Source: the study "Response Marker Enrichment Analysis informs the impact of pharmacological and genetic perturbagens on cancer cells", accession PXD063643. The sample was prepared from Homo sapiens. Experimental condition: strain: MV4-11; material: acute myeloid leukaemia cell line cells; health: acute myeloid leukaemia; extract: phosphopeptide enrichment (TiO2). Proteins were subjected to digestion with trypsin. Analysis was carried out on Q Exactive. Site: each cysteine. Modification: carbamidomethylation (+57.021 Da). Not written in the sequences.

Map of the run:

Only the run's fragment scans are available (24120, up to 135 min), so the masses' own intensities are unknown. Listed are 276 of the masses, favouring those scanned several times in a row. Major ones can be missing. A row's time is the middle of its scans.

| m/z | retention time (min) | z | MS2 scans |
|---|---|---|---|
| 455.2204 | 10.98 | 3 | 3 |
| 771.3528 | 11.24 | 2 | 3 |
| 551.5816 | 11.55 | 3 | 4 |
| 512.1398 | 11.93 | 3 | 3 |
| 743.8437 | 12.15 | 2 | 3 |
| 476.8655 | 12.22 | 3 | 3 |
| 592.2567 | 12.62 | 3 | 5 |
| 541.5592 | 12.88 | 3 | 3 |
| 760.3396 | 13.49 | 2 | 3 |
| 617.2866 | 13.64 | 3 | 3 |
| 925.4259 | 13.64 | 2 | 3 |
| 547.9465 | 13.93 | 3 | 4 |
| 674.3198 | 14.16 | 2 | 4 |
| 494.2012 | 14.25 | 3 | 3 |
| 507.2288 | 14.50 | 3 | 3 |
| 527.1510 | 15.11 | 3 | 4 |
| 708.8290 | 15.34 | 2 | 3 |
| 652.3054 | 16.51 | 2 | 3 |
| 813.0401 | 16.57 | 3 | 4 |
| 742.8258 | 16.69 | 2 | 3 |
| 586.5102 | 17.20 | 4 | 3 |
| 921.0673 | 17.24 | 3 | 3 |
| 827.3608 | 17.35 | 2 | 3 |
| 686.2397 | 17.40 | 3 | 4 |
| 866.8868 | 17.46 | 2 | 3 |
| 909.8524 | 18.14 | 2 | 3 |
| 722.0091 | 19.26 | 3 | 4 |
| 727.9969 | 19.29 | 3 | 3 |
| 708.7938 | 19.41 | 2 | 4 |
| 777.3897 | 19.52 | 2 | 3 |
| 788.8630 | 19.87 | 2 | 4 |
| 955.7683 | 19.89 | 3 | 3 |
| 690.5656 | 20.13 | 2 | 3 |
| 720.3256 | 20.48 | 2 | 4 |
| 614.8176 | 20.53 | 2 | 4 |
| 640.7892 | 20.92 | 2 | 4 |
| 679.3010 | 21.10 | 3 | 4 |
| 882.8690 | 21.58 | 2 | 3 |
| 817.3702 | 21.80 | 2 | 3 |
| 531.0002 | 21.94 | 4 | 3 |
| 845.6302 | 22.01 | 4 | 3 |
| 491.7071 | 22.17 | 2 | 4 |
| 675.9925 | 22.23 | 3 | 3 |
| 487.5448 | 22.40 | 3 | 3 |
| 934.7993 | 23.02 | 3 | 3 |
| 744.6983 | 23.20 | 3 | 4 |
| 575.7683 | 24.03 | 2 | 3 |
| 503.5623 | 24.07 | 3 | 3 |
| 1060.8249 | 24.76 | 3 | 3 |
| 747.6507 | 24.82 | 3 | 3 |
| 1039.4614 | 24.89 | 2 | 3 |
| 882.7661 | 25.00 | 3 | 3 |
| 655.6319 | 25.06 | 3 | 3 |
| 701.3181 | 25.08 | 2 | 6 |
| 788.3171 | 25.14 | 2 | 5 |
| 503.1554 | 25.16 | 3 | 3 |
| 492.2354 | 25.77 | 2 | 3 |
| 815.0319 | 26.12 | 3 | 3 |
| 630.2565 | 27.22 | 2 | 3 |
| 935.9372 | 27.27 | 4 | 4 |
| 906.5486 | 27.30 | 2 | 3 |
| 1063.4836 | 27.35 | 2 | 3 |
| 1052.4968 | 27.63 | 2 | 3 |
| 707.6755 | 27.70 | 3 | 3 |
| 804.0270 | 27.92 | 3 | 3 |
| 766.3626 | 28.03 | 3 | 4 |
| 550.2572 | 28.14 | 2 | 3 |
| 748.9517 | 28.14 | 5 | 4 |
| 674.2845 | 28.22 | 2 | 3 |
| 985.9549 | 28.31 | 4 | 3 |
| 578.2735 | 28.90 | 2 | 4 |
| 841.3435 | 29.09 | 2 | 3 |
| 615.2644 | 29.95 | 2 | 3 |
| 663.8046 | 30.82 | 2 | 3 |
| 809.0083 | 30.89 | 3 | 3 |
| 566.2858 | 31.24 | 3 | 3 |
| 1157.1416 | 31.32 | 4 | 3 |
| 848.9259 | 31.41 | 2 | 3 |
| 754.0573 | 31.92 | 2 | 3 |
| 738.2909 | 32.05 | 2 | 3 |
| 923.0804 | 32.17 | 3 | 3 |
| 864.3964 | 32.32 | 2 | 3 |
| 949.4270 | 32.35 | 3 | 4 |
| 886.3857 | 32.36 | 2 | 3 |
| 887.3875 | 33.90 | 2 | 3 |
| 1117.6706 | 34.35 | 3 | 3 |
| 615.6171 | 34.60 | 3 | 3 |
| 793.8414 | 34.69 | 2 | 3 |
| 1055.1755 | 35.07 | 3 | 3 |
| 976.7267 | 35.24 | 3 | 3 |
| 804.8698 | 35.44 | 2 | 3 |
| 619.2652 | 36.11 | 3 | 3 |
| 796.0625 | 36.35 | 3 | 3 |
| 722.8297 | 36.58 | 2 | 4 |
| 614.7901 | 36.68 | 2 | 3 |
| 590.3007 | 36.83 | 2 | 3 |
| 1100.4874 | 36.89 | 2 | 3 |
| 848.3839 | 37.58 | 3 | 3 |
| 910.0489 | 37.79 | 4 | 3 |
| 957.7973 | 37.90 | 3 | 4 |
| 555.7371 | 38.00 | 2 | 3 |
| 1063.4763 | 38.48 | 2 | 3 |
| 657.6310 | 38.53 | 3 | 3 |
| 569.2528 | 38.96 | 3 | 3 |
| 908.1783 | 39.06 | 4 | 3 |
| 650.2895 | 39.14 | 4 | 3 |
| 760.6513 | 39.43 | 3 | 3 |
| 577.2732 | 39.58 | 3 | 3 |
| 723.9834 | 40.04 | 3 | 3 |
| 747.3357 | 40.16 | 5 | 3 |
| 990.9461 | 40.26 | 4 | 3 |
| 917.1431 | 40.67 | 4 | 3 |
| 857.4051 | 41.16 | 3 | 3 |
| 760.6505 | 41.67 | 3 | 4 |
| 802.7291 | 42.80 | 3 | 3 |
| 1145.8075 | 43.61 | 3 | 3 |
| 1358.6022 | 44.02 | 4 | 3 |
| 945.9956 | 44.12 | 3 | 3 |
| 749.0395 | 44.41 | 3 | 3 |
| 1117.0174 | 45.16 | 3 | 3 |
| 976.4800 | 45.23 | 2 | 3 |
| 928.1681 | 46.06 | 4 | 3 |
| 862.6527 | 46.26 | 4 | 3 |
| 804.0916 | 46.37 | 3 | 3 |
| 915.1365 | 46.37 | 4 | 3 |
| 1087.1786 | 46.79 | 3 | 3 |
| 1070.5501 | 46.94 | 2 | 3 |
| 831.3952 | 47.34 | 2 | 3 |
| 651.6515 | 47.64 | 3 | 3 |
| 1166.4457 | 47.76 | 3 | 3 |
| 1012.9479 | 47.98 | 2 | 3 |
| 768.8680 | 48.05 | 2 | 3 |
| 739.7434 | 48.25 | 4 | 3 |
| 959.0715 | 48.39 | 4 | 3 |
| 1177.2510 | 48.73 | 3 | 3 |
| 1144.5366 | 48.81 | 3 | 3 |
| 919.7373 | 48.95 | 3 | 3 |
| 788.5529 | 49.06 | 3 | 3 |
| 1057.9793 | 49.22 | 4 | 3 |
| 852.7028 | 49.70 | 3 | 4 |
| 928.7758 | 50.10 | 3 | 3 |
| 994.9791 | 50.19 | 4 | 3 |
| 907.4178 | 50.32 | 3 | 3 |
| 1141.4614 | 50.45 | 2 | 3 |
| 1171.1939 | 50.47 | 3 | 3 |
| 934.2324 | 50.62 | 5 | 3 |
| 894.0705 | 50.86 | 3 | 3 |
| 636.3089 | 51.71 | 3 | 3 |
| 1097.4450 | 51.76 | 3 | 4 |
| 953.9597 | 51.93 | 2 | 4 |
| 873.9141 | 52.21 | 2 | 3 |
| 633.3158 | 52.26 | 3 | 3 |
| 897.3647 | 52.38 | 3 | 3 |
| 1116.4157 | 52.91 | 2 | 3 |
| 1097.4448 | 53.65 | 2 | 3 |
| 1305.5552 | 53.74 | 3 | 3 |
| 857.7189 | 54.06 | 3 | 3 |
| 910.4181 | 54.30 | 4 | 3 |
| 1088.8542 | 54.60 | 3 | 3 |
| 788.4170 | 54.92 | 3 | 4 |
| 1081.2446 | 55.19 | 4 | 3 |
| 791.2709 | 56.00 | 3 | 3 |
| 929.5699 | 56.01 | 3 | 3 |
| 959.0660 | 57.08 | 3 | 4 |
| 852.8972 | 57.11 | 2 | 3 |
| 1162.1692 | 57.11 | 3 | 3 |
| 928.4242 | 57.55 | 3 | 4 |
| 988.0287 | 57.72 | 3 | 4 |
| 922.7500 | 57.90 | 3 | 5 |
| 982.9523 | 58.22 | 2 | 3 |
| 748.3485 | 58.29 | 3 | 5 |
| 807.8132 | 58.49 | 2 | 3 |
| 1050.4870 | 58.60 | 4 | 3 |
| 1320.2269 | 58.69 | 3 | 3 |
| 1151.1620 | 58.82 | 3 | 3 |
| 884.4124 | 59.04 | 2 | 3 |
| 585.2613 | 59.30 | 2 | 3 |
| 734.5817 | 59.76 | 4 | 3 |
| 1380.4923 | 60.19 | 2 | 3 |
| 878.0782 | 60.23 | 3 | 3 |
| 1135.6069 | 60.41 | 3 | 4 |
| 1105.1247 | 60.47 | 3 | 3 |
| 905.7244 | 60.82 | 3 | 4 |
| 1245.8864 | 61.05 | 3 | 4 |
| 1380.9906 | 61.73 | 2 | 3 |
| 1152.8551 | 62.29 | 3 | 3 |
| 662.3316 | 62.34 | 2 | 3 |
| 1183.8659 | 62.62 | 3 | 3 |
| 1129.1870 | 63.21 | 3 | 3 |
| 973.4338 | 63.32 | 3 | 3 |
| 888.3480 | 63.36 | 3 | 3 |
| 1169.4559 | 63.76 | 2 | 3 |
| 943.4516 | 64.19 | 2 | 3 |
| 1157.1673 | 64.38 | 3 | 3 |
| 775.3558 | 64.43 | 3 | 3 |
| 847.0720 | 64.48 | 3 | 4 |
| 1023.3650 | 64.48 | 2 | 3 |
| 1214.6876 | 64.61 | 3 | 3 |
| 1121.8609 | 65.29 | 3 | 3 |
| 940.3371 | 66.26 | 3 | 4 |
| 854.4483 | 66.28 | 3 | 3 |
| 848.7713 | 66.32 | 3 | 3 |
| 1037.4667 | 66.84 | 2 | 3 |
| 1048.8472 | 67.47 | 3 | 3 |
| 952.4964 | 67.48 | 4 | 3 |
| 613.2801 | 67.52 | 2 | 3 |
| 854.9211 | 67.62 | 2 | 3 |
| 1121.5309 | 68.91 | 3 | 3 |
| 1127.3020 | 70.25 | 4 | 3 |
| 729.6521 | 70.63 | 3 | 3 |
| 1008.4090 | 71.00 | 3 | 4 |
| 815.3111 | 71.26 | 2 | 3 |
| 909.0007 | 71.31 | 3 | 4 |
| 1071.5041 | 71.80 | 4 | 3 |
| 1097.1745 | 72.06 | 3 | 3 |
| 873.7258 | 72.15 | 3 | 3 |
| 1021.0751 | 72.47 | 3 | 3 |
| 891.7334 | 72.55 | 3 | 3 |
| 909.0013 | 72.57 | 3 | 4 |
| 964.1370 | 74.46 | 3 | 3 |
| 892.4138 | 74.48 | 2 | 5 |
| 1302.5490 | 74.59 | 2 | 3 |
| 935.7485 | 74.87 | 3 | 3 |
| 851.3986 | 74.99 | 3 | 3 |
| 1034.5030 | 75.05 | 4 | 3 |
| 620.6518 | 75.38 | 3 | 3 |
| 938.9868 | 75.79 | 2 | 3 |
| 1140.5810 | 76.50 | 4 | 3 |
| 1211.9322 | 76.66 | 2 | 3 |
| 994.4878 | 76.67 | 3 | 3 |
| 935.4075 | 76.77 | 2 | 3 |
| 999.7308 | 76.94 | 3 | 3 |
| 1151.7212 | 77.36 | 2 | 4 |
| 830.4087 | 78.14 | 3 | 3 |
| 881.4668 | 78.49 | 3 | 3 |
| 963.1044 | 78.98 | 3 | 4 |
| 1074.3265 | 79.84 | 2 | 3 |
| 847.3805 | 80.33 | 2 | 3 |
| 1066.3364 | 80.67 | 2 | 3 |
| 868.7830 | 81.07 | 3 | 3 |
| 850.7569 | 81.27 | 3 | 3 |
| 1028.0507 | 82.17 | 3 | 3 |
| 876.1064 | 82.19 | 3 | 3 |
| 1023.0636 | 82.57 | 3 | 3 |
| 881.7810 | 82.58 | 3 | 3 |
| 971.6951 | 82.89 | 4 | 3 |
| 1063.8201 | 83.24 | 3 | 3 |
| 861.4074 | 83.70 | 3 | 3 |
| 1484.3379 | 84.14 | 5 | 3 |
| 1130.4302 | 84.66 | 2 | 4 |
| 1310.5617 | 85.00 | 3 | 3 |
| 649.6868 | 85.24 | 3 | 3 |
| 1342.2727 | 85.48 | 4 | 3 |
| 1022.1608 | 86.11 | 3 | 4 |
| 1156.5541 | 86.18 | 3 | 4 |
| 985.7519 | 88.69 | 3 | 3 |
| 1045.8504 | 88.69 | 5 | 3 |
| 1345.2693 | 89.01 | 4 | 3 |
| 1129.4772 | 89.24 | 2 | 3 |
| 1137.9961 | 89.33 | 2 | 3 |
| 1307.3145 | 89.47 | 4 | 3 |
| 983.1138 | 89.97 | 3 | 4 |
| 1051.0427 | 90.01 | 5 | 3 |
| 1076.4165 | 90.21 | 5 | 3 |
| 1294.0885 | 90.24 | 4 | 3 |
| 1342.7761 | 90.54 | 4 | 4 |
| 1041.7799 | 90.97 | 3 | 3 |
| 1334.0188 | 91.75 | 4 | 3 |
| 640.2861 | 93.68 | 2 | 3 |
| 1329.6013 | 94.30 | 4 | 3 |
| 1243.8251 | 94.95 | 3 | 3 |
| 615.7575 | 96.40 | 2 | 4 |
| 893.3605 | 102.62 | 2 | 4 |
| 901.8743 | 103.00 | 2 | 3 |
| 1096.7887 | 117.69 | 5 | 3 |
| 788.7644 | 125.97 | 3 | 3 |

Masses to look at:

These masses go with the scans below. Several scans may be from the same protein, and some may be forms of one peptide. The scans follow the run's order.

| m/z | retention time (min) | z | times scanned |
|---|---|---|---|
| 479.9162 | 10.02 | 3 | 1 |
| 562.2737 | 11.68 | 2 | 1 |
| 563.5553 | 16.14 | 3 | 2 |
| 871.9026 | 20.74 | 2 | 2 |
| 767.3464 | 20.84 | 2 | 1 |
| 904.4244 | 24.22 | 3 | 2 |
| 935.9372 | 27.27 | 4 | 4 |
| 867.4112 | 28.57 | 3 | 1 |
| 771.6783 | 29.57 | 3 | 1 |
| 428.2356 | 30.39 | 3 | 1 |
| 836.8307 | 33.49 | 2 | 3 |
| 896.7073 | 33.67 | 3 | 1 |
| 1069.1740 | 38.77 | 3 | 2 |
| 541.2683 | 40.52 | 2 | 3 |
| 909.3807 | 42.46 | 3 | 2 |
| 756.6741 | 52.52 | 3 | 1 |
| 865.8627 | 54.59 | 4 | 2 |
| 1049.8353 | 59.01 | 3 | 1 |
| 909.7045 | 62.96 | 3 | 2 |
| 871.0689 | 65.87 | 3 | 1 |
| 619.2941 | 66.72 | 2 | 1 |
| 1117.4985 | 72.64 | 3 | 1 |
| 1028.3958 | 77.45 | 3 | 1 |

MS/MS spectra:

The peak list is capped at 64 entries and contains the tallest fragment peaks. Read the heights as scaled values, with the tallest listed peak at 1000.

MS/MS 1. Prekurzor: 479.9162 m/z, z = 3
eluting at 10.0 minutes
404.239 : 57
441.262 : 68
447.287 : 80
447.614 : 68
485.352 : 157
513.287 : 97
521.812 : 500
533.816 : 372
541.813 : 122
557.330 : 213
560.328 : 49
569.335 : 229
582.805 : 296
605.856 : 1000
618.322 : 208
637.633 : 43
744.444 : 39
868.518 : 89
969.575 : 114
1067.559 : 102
Annotated peaks:
  485.35 y4
  533.82 y10-H3PO4++
  569.34 y11-H3PO4++
  582.81 y10++
  618.32 y11++
  868.52 y8-H3PO4
  969.58 y9-H3PO4
  1067.56 y9
What it could be:
* TTAPTEGKS[Phospho]PLKK | 0.85
* another sequence or form | 0.15
From: RNA-binding protein 15 (RBM15, Q96T37)

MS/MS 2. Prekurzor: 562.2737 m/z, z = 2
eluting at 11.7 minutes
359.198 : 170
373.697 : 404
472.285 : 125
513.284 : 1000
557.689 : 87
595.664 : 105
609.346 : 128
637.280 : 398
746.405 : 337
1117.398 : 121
Annotated peaks:
  359.20 y3
  472.29 y4
  513.28 p-H3PO4++
  609.35 y5
  746.41 y6
What it could be:
* S[Phospho]PIHHIPSR | 0.99
From: Bcl-2-associated transcription factor 1 (BCLAF1, Q9NYF8)

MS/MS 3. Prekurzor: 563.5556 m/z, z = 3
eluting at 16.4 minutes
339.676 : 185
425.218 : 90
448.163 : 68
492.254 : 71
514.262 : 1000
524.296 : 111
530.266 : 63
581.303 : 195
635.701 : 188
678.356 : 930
Annotated peaks:
  339.68 y6++
  425.22 y3
  581.30 y5
  678.36 y6
What it could be:
* YHGHSM[Oxidation]S[Phospho]DPGVSYR | 0.25
* YHGHS[Phospho]M[Oxidation]SDPGVSYR | 0.25
* Y[Phospho]HGHSM[Oxidation]SDPGVSYR | 0.10
* another sequence or form | 0.40
Localization is not certain.
From: Pyruvate dehydrogenase E1 component subunit alpha, somatic form, mitochondrial (PDHA1, P08559) (or a close relative), if the peptide is right

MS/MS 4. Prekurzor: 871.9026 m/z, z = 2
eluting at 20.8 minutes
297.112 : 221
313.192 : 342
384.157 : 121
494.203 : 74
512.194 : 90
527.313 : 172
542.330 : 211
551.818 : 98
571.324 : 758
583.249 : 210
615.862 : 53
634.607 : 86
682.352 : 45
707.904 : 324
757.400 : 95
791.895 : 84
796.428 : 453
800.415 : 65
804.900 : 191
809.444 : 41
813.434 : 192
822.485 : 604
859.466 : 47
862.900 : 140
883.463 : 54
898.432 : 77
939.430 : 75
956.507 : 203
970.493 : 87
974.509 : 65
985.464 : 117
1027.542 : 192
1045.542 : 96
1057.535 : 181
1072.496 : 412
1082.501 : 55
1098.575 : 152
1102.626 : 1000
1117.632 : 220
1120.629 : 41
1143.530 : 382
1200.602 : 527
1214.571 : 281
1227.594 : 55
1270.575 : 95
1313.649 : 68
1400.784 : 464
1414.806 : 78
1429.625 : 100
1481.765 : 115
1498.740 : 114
Annotated peaks:
  384.16 b4-NH3
  583.25 b6-NH3
  862.90 p-H2O++
  898.43 y8
  985.46 y9
  1072.50 y10
  1143.53 y11
  1214.57 y12
What it could be:
* QGQSQAASSSSVTS[Phospho]PIK | 0.70
* QGQSQAASSSSVT[Phospho]SPIK | 0.10
* another sequence or form | 0.20
Localization is not certain.
From: Cyclin-T2 (CCNT2, O60583)

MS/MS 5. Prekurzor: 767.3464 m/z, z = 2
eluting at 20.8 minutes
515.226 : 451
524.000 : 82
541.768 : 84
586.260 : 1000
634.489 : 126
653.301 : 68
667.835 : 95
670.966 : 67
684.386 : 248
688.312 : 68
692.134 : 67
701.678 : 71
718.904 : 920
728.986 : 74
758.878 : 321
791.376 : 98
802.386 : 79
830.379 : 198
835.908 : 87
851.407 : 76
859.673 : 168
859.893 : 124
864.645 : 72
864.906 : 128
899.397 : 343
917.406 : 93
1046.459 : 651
Annotated peaks:
  515.23 y8-NH3++
  802.39 y6
  899.40 y7-H2O
  917.41 y7
  1046.46 y8
What it could be:
* ELGSTEDIYLAS[Phospho]R | 0.45
* ELGSTEDIY[Phospho]LASR | 0.45
Localization is not certain.
From: Disheveled-associated activator of morphogenesis 2 (DAAM2, Q86T65)

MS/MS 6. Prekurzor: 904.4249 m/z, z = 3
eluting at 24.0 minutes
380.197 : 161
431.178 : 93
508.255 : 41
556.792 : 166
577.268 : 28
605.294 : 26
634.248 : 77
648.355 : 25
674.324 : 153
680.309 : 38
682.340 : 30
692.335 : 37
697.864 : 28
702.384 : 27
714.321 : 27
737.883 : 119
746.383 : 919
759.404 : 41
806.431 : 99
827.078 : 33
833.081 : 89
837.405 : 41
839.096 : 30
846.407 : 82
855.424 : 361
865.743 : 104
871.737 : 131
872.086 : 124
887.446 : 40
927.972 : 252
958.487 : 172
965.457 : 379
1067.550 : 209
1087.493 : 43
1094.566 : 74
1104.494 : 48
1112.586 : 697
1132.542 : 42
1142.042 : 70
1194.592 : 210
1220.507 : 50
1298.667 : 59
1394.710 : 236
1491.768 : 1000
Annotated peaks:
  431.18 b4
  556.79 y10++
  697.86 y13++
  702.38 y6
  737.88 y14-NH3++
  746.38 y14++
  759.40 y7
  837.41 y16-NH3++
  958.49 y18++
  1094.57 y10-H2O
  1112.59 y10
  1132.54 y21-NH3++
  1220.51 b11
  1394.71 y13
  1491.77 y14
What it could be:
* SSQQPST[Phospho]PQQAPPGQPQQGTFVAHK | 0.45
* SSQQPS[Phospho]TPQQAPPGQPQQGTFVAHK | 0.35
* another sequence or form | 0.20
Localization is not certain.
From: Zinc finger CCCH domain-containing protein 18 (ZC3H18, Q86VM9)

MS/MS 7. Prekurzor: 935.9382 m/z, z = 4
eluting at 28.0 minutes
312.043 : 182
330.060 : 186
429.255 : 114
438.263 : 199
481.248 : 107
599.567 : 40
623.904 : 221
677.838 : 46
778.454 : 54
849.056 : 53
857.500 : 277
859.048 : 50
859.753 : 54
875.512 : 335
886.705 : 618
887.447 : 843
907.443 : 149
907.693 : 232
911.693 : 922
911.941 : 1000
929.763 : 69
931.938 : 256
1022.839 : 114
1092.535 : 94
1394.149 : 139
Annotated peaks:
  429.26 y8-H2O++
  438.26 y8++
  481.25 b5-H3PO4
  778.45 y7
  857.50 y8-H2O
  875.51 y8
What it could be:
* ARPSS[Phospho]PSTSWHRPASPCPS[Phospho]PGPGHTLPPKPPSPR | 0.10
* ARPSS[Phospho]PSTSWHRPAS[Phospho]PCPSPGPGHTLPPKPPSPR | 0.10
* ARPSSPSTSWHRPASPCPS[Phospho]PGPGHT[Phospho]LPPKPPSPR | 0.10
* another sequence or form | 0.70
Localization is not certain.
From: MAP7 domain-containing protein 1 (MAP7D1, Q3KQU3), if the peptide is right

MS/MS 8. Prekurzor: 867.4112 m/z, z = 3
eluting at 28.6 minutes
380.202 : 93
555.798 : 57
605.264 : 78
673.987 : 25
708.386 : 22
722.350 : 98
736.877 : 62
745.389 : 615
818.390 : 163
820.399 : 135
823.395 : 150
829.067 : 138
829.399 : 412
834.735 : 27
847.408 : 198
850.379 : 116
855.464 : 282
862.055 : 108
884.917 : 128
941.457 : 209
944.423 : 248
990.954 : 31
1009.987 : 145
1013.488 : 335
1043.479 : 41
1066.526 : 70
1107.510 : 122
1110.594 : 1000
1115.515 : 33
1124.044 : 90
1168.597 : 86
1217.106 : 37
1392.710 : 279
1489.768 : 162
Annotated peaks:
  555.80 y11++
  736.88 y15-NH3++
  745.39 y15++
  855.46 y8
  1013.49 b10-H3PO4
  1110.59 y11
  1168.60 y23++
  1392.71 y14
  1489.77 y15
What it could be:
* PS[Phospho]PPTQHTGQPPGQPSAPSQLSAPR | 0.55
* another sequence or form | 0.45
From: Rho GTPase-activating protein 17 (ARHGAP17, Q68EM7), if the peptide is right

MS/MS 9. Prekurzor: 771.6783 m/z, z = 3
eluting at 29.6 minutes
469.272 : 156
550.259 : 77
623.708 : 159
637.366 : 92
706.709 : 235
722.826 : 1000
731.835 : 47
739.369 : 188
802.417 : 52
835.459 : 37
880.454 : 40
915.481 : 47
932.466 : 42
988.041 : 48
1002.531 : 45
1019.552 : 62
Annotated peaks:
  469.27 y4
  637.37 y6
  835.46 y8
  1002.53 y10-NH3
  1019.55 y10
What it could be:
* ESAAPAS[Phospho]PAPS[Phospho]PAPSPTPAPPQK | 0.20
* ESAAPAS[Phospho]PAPSPAPS[Phospho]PTPAPPQK | 0.05
* ESAAPASPAPS[Phospho]PAPS[Phospho]PTPAPPQK | 0.05
* ESAAPAS[Phospho]PAPSPAPSPT[Phospho]PAPPQK | 0.05
* another sequence or form | 0.65
Localization is not certain.
From: MAP7 domain-containing protein 1 (MAP7D1, Q3KQU3), if the peptide is right

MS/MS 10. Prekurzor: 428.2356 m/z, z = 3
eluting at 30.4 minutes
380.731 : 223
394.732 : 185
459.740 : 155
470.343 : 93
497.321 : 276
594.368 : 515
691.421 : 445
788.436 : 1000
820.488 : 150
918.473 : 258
Annotated peaks:
  380.73 y7-H3PO4++
  497.32 y4
  594.37 y5
  691.42 y6
What it could be:
* TLIPS[Phospho]PPPRPK | 0.85
* another sequence or form | 0.15
From: ADP-ribosylation factor-binding protein GGA3 (GGA3, Q9NZ52)

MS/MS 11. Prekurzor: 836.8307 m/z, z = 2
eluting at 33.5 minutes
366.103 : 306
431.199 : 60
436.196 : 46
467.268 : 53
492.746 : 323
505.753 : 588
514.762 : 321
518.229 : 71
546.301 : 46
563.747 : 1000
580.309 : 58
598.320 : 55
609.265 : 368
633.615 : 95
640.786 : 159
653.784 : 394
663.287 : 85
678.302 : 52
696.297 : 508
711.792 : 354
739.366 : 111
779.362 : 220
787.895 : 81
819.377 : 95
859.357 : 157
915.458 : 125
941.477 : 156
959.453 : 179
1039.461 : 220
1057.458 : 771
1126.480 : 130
Annotated peaks:
  431.20 b4-H2O
  518.23 b5-H3PO4
  563.75 y10-H3PO4++
  598.32 y6-H3PO4
  609.27 y5
  696.30 y6
  711.79 y12++
  859.36 y7
  1039.46 y9-H2O
  1057.46 y9
  1126.48 y10-H3PO4
What it could be:
* YSPTS[Phospho]PTYSPTS[Phospho]PK | 0.80
* YSPTS[Phospho]PTYSPT[Phospho]SPK | 0.05
Localization is not certain.
From: DNA-directed RNA polymerase II subunit RPB1 (POLR2A, P24928)

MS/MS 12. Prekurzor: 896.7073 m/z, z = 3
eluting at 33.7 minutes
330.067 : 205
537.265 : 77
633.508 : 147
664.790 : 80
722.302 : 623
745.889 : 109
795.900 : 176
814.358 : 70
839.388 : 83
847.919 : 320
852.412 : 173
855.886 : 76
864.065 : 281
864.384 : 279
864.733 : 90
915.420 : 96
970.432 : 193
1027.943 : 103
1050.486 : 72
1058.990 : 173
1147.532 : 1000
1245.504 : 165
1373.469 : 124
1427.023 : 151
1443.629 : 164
Annotated peaks:
  537.27 y4
  664.79 b11++
  722.30 b12++
  814.36 b7
  852.41 y7
  915.42 b8
  1050.49 y9-H3PO4
  1058.99 y18-H3PO4++
  1147.53 y10-H3PO4
  1245.50 y10
What it could be:
* SQEEPKDTFEHDPS[Phospho]ESIDEFNK | 0.80
* SQEEPKDTFEHDPSES[Phospho]IDEFNK | 0.10
Localization is not certain.
From: Bcl-2-associated transcription factor 1 (BCLAF1, Q9NYF8)

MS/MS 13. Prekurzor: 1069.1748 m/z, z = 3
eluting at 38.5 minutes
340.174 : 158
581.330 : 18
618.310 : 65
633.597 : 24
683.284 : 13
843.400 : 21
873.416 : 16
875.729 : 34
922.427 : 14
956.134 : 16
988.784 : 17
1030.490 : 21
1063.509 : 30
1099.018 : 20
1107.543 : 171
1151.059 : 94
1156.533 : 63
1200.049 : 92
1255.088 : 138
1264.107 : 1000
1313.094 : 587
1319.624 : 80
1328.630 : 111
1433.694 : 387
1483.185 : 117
Annotated peaks:
  581.33 b5
  618.31 y6
  683.28 y12++
  1063.51 p-NH3+++
  1107.54 y22-H3PO4++
  1151.06 y23-H3PO4++
  1156.53 y22++
  1200.05 y23++
  1264.11 y25-H3PO4++
  1313.09 y25++
  1328.63 y26-H3PO4++
  1433.69 y28-H3PO4++
What it could be:
* QLPLEPESPSGQVGPRPAPPQEES[Phospho]PSSEAK | 0.85
* another sequence or form | 0.15
From: MAP7 domain-containing protein 1 (MAP7D1, Q3KQU3)

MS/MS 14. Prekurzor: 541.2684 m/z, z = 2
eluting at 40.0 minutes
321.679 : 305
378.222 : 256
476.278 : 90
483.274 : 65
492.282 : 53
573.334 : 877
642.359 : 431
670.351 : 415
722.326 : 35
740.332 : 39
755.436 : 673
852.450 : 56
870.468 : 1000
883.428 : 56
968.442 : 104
Annotated peaks:
  321.68 y6-H3PO4++
  378.22 y7-H3PO4++
  476.28 y4
  492.28 p-H3PO4++
  573.33 y5
  642.36 y6-H3PO4
  722.33 y6-H2O
  740.33 y6
  755.44 y7-H3PO4
  870.47 y8-H3PO4
  968.44 y8
What it could be:
* IDIS[Phospho]PSTLR | 0.98
From: Bcl-2-associated transcription factor 1 (BCLAF1, Q9NYF8)

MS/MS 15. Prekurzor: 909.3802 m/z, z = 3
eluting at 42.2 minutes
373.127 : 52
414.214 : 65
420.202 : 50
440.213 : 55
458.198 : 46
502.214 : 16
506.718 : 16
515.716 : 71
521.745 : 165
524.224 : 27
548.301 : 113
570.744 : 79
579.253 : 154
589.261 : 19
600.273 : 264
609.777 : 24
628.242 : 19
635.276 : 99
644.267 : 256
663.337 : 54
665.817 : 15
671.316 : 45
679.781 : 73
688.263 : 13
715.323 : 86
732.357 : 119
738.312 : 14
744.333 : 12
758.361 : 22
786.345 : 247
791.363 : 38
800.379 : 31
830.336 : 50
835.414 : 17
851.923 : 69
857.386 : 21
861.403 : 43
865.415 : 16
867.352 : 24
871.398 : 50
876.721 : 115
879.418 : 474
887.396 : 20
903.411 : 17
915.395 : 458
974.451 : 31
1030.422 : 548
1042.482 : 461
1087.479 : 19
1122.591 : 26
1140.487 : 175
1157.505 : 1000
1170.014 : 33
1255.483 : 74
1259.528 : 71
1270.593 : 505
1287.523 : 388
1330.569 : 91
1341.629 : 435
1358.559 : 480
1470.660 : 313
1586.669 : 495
Annotated peaks:
  414.21 b4
  420.20 y4
  440.21 y8-H3PO4++
  458.20 b8++
  506.72 b9-H2O++
  515.72 b9++
  521.75 y9-H3PO4++
  548.30 y5
  570.74 y9++
  579.25 y10-H3PO4++
  600.27 b6
  628.24 y10++
  644.27 b11++
  663.34 y6
  671.32 y12-H3PO4++
  679.78 b12++
  732.36 y7-H3PO4
  758.36 a7
  786.35 b7
  830.34 y7
  857.39 y15-H3PO4++
  876.72 p-H3PO4+++
  879.42 y8-H3PO4
  887.40 a8
  915.40 b8
  1030.42 b9
  1042.48 y9-H3PO4
  1140.49 b10-H2O
  1157.51 y10-H3PO4
  1255.48 y10
  1259.53 a11
  1270.59 y11-H3PO4
  1287.52 b11
  1330.57 a12
  1341.63 y12-H3PO4
  1358.56 b12
  1470.66 y13-H3PO4
  1586.67 b14
What it could be:
* GRAEGEWEDQEALDYFS[Phospho]DKESGK | 0.98
From: Bcl-2-associated transcription factor 1 (BCLAF1, Q9NYF8)

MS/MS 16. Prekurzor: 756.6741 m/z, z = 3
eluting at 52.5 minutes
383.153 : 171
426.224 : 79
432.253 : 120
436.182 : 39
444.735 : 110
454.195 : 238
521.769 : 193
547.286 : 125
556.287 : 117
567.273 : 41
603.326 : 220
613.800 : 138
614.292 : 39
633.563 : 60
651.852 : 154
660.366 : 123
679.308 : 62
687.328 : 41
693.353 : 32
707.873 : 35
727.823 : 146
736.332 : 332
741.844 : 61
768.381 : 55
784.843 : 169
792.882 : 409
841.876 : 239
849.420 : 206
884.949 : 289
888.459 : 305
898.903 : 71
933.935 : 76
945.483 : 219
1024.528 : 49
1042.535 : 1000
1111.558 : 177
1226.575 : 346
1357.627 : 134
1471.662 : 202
Annotated peaks: no assignments
What it could be: none found

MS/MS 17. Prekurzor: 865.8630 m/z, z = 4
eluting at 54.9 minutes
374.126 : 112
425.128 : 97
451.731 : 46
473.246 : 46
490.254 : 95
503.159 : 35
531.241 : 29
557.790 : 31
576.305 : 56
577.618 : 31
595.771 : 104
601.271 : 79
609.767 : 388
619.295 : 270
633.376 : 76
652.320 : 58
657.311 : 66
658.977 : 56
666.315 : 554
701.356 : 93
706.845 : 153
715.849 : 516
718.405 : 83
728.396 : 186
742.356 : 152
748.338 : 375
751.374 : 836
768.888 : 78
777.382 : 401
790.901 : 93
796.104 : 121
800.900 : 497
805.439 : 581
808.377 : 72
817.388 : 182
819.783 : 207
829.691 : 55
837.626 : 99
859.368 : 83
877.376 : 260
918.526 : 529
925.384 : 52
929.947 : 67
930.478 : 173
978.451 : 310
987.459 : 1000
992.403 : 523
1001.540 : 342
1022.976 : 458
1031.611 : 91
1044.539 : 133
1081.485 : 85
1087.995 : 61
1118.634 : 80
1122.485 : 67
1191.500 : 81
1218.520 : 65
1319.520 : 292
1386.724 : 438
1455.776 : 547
Annotated peaks:
  490.25 y4
  619.30 y5
  748.34 y6
  808.38 b8
  859.37 y7-H2O
  877.38 y7
  992.40 y8
  1319.52 y11-H2O
What it could be:
* CGSGPVHIS[Phospho]GQHLVAVEEDAESEDEEEEDVK | 0.35
* CGSGPVHISGQHLVAVEEDAES[Phospho]EDEEEEDVK | 0.15
* CGS[Phospho]GPVHISGQHLVAVEEDAESEDEEEEDVK | 0.05
* another sequence or form | 0.45
Localization is not certain.
From: Nucleophosmin (NPM1, P06748), if the peptide is right

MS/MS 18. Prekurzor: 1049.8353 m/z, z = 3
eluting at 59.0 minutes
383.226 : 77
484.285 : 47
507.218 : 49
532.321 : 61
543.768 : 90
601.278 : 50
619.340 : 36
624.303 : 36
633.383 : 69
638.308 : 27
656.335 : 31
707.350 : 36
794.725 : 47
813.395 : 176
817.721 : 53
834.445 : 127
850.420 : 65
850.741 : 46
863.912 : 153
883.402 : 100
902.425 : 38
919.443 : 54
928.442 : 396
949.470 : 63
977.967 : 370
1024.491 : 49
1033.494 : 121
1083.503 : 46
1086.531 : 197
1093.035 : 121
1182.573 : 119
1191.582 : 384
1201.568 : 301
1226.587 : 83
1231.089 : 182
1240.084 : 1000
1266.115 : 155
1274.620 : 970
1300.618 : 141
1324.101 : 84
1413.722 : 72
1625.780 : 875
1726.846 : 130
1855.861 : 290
Annotated peaks:
  383.23 b4-H2O
  484.29 b5-H2O
  532.32 y4
  543.77 y9++
  601.28 y10++
  707.35 y12++
  813.40 y14++
  834.45 y7
  863.91 y15++
  919.44 y16-H2O++
  928.44 y16++
  949.47 y8
  977.97 y17++
  1033.49 y18-NH3++
  1086.53 y9
  1182.57 y21-H2O++
  1191.58 y21++
  1201.57 y10
  1274.62 b12-H2O
  1300.62 y11
  1413.72 y12
  1625.78 y14
  1726.85 y15
  1855.86 y16
What it could be:
* TVSLTPS[Phospho]PTTQVETPDLVDHDNTSPLFR | 0.70
* TVSLT[Phospho]PSPTTQVETPDLVDHDNTSPLFR | 0.10
* another sequence or form | 0.20
Localization is not certain.
From: Tyrosine-protein phosphatase non-receptor type 12 (PTPN12, Q05209), if the peptide is right

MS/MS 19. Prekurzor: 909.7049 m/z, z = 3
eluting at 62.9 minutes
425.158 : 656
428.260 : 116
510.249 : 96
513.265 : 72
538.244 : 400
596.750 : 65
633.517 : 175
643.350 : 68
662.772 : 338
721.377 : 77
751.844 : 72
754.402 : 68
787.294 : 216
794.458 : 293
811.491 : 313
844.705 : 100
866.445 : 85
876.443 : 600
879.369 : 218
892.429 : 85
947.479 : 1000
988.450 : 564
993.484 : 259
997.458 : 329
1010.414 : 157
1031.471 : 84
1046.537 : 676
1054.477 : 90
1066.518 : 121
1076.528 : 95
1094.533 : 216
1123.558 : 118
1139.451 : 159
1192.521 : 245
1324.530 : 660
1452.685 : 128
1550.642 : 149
Annotated peaks:
  425.16 b3
  428.26 y4-H3PO4
  510.25 a4
  538.24 b4
  662.77 b11++
  879.37 b7
  1010.41 b8
  1139.45 b9
  1192.52 y11-H3PO4
  1324.53 b11
What it could be:
* [Acetyl]-MNHLPEDMENALTGSQS[Phospho]SHAS[Phospho]LR | 0.20
* [Acetyl]-MNHLPEDMENALTGS[Phospho]QSSHAS[Phospho]LR | 0.15
* [Acetyl]-MNHLPEDMENALTGSQSS[Phospho]HAS[Phospho]LR | 0.15
* [Acetyl]-MNHLPEDMENALTGSQS[Phospho]S[Phospho]HASLR | 0.10
* another sequence or form | 0.40
Localization is not certain.
From: STARD3 N-terminal-like protein (STARD3NL, O95772), if the peptide is right

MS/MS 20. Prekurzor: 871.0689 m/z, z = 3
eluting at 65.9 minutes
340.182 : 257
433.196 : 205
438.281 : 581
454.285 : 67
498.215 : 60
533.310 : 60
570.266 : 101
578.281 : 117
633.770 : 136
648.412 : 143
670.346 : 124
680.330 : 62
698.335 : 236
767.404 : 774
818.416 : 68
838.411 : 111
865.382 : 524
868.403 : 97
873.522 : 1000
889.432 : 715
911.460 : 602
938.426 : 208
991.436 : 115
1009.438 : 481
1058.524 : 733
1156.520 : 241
Annotated peaks:
  433.20 y7++
  454.29 y4-H3PO4
  498.22 b5
  670.35 y6-H3PO4
  680.33 b7-H2O
  698.34 b7
  767.40 y7-H3PO4
  838.41 p-H3PO4+++
  865.38 y7
  868.40 b9-H2O
  911.46 y9-H3PO4
  991.44 y9-H2O
  1009.44 y9
  1058.52 y10-H3PO4
  1156.52 y10
What it could be:
* EGDPVSLSTPLETEFGSPSELS[Phospho]PR | 0.80
* EGDPVSLSTPLETEFGSPS[Phospho]ELSPR | 0.10
Localization is not certain.
From: Telomerase Cajal body protein 1 (WRAP53, Q9BUR4)

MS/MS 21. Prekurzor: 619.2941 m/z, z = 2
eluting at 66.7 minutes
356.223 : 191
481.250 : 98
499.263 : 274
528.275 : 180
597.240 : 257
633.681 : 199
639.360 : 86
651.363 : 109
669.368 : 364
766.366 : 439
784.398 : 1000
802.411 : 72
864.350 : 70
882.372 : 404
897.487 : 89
Annotated peaks:
  356.22 b3
  499.26 y5-H3PO4
  528.28 b5
  597.24 y5
  669.37 y7-H3PO4
  784.40 y8-H3PO4
  864.35 y8-H2O
  882.37 y8
  897.49 y9-H3PO4
What it could be:
* [Acetyl]-SLLDGLASS[Phospho]PR | 0.80
* [Acetyl]-SLLDGLAS[Phospho]SPR | 0.15
Localization is not certain.
From: Transforming growth factor beta regulator 1 (TBRG1, Q3YBR2)

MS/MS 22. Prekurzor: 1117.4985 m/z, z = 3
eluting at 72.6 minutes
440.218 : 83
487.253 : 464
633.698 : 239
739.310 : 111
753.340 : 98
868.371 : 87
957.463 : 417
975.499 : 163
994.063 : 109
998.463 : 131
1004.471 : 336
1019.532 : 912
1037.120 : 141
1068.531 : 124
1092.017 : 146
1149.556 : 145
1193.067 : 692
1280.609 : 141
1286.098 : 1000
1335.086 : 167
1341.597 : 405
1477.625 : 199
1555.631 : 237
Annotated peaks:
  440.22 internal PDVQ
  739.31 y12++
  753.34 y6
  868.37 y7
  957.46 y16++
  1149.56 y20-H3PO4++
  1286.10 y23-H3PO4++
  1335.09 y23++
  1477.63 y12
What it could be:
* ELPDVQGESDSIS[Phospho]PLLLHLEDDDFSENEK | 0.60
* ELPDVQGESDS[Phospho]ISPLLLHLEDDDFSENEK | 0.25
* another sequence or form | 0.15
Localization is not certain.
From: MAX gene-associated protein (MGA, Q8IWI9)

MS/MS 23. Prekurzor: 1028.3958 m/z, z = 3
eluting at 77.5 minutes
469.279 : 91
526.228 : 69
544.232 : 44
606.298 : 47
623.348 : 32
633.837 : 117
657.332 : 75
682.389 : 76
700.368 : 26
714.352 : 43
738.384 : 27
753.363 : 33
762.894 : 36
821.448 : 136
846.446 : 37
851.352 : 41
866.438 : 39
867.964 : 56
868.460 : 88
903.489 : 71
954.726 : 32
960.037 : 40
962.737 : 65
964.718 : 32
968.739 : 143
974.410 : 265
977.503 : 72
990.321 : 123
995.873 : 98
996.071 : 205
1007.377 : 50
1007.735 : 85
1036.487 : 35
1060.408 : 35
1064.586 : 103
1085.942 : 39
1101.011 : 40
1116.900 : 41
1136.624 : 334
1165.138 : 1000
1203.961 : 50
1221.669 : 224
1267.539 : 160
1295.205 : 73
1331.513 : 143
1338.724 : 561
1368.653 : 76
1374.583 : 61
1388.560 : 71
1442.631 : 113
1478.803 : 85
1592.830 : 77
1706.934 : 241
Annotated peaks:
  606.30 y5
  753.36 y6
  762.89 y12++
  866.44 y7
  867.96 y14++
  868.46 y14++ isotope
  1060.41 b17-H3PO4++
  1368.65 y11
What it could be:
* MEDS[Phospho]MDMDM[Oxidation]S[Phospho]PLRPQNYLFGCELK | 0.25
* MEDS[Phospho]MDM[Oxidation]DMS[Phospho]PLRPQNYLFGCELK | 0.25
* M[Oxidation]EDS[Phospho]MDMDMS[Phospho]PLRPQNYLFGCELK | 0.20
* MEDS[Phospho]M[Oxidation]DMDMS[Phospho]PLRPQNYLFGCELK | 0.15
Localization is not certain.
From: Nucleophosmin (NPM1, P06748)

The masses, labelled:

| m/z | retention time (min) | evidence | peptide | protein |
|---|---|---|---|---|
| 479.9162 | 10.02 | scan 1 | TTAPTEGKS[Phospho]PLKK | RBM15 |
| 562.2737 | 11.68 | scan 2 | S[Phospho]PIHHIPSR | BCLAF1 |
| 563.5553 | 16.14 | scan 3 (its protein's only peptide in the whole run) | YHGHSM[Oxidation]S[Phospho]DPGVSYR (only a guess) | PDHA1 (or a close relative), if the peptide is right (rests on one peptide) |
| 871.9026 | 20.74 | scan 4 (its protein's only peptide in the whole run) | QGQSQAASSSSVTS[Phospho]PIK (site uncertain) | CCNT2 (rests on one peptide) |
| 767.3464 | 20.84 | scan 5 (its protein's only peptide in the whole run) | ELGSTEDIYLAS[Phospho]R (site uncertain) | DAAM2 (rests on one peptide) |
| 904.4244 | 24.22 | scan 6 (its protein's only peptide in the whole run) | SSQQPST[Phospho]PQQAPPGQPQQGTFVAHK (site uncertain) | ZC3H18 (rests on one peptide) |
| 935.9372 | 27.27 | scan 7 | ARPSS[Phospho]PSTSWHRPASPCPS[Phospho]PGPGHTLPPKPPSPR (only a guess) | MAP7D1, if the peptide is right |
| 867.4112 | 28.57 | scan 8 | PS[Phospho]PPTQHTGQPPGQPSAPSQLSAPR (uncertain) | ARHGAP17, if the peptide is right |
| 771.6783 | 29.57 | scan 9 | ESAAPAS[Phospho]PAPS[Phospho]PAPSPTPAPPQK (only a guess) | MAP7D1, if the peptide is right |
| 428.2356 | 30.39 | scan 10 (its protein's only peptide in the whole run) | TLIPS[Phospho]PPPRPK | GGA3 (rests on one peptide) |
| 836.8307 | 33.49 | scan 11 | YSPTS[Phospho]PTYSPTS[Phospho]PK (site uncertain) | POLR2A |
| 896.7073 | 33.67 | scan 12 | SQEEPKDTFEHDPS[Phospho]ESIDEFNK (site uncertain) | BCLAF1 |
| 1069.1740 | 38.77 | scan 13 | QLPLEPESPSGQVGPRPAPPQEES[Phospho]PSSEAK | MAP7D1 |
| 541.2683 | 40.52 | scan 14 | IDIS[Phospho]PSTLR | BCLAF1 |
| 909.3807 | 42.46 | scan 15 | GRAEGEWEDQEALDYFS[Phospho]DKESGK | BCLAF1 |
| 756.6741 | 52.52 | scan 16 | unknown | - |
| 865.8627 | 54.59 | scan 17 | CGSGPVHIS[Phospho]GQHLVAVEEDAESEDEEEEDVK (only a guess) | NPM1, if the peptide is right |
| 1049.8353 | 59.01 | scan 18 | TVSLTPS[Phospho]PTTQVETPDLVDHDNTSPLFR (uncertain) | PTPN12, if the peptide is right |
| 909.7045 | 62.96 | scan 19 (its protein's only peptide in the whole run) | [Acetyl]-MNHLPEDMENALTGSQS[Phospho]SHAS[Phospho]LR (only a guess) | STARD3NL, if the peptide is right (rests on one peptide) |
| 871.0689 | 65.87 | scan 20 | EGDPVSLSTPLETEFGSPSELS[Phospho]PR (site uncertain) | WRAP53 |
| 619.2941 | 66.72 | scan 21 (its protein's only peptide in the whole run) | [Acetyl]-SLLDGLASS[Phospho]PR (site uncertain) | TBRG1 (rests on one peptide) |
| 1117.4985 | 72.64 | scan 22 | ELPDVQGESDSIS[Phospho]PLLLHLEDDDFSENEK (site uncertain) | MGA |
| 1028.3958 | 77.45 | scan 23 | MEDS[Phospho]MDMDM[Oxidation]S[Phospho]PLRPQNYLFGCELK (site uncertain) | NPM1 |

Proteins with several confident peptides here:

- Scans 2, 12, 14 and 15: 4 peptides of Bcl-2-associated transcription factor 1 (BCLAF1, Q9NYF8). These scans cover residues 183-204, 290-298, 369-391 and 655-663 of its 920 residues.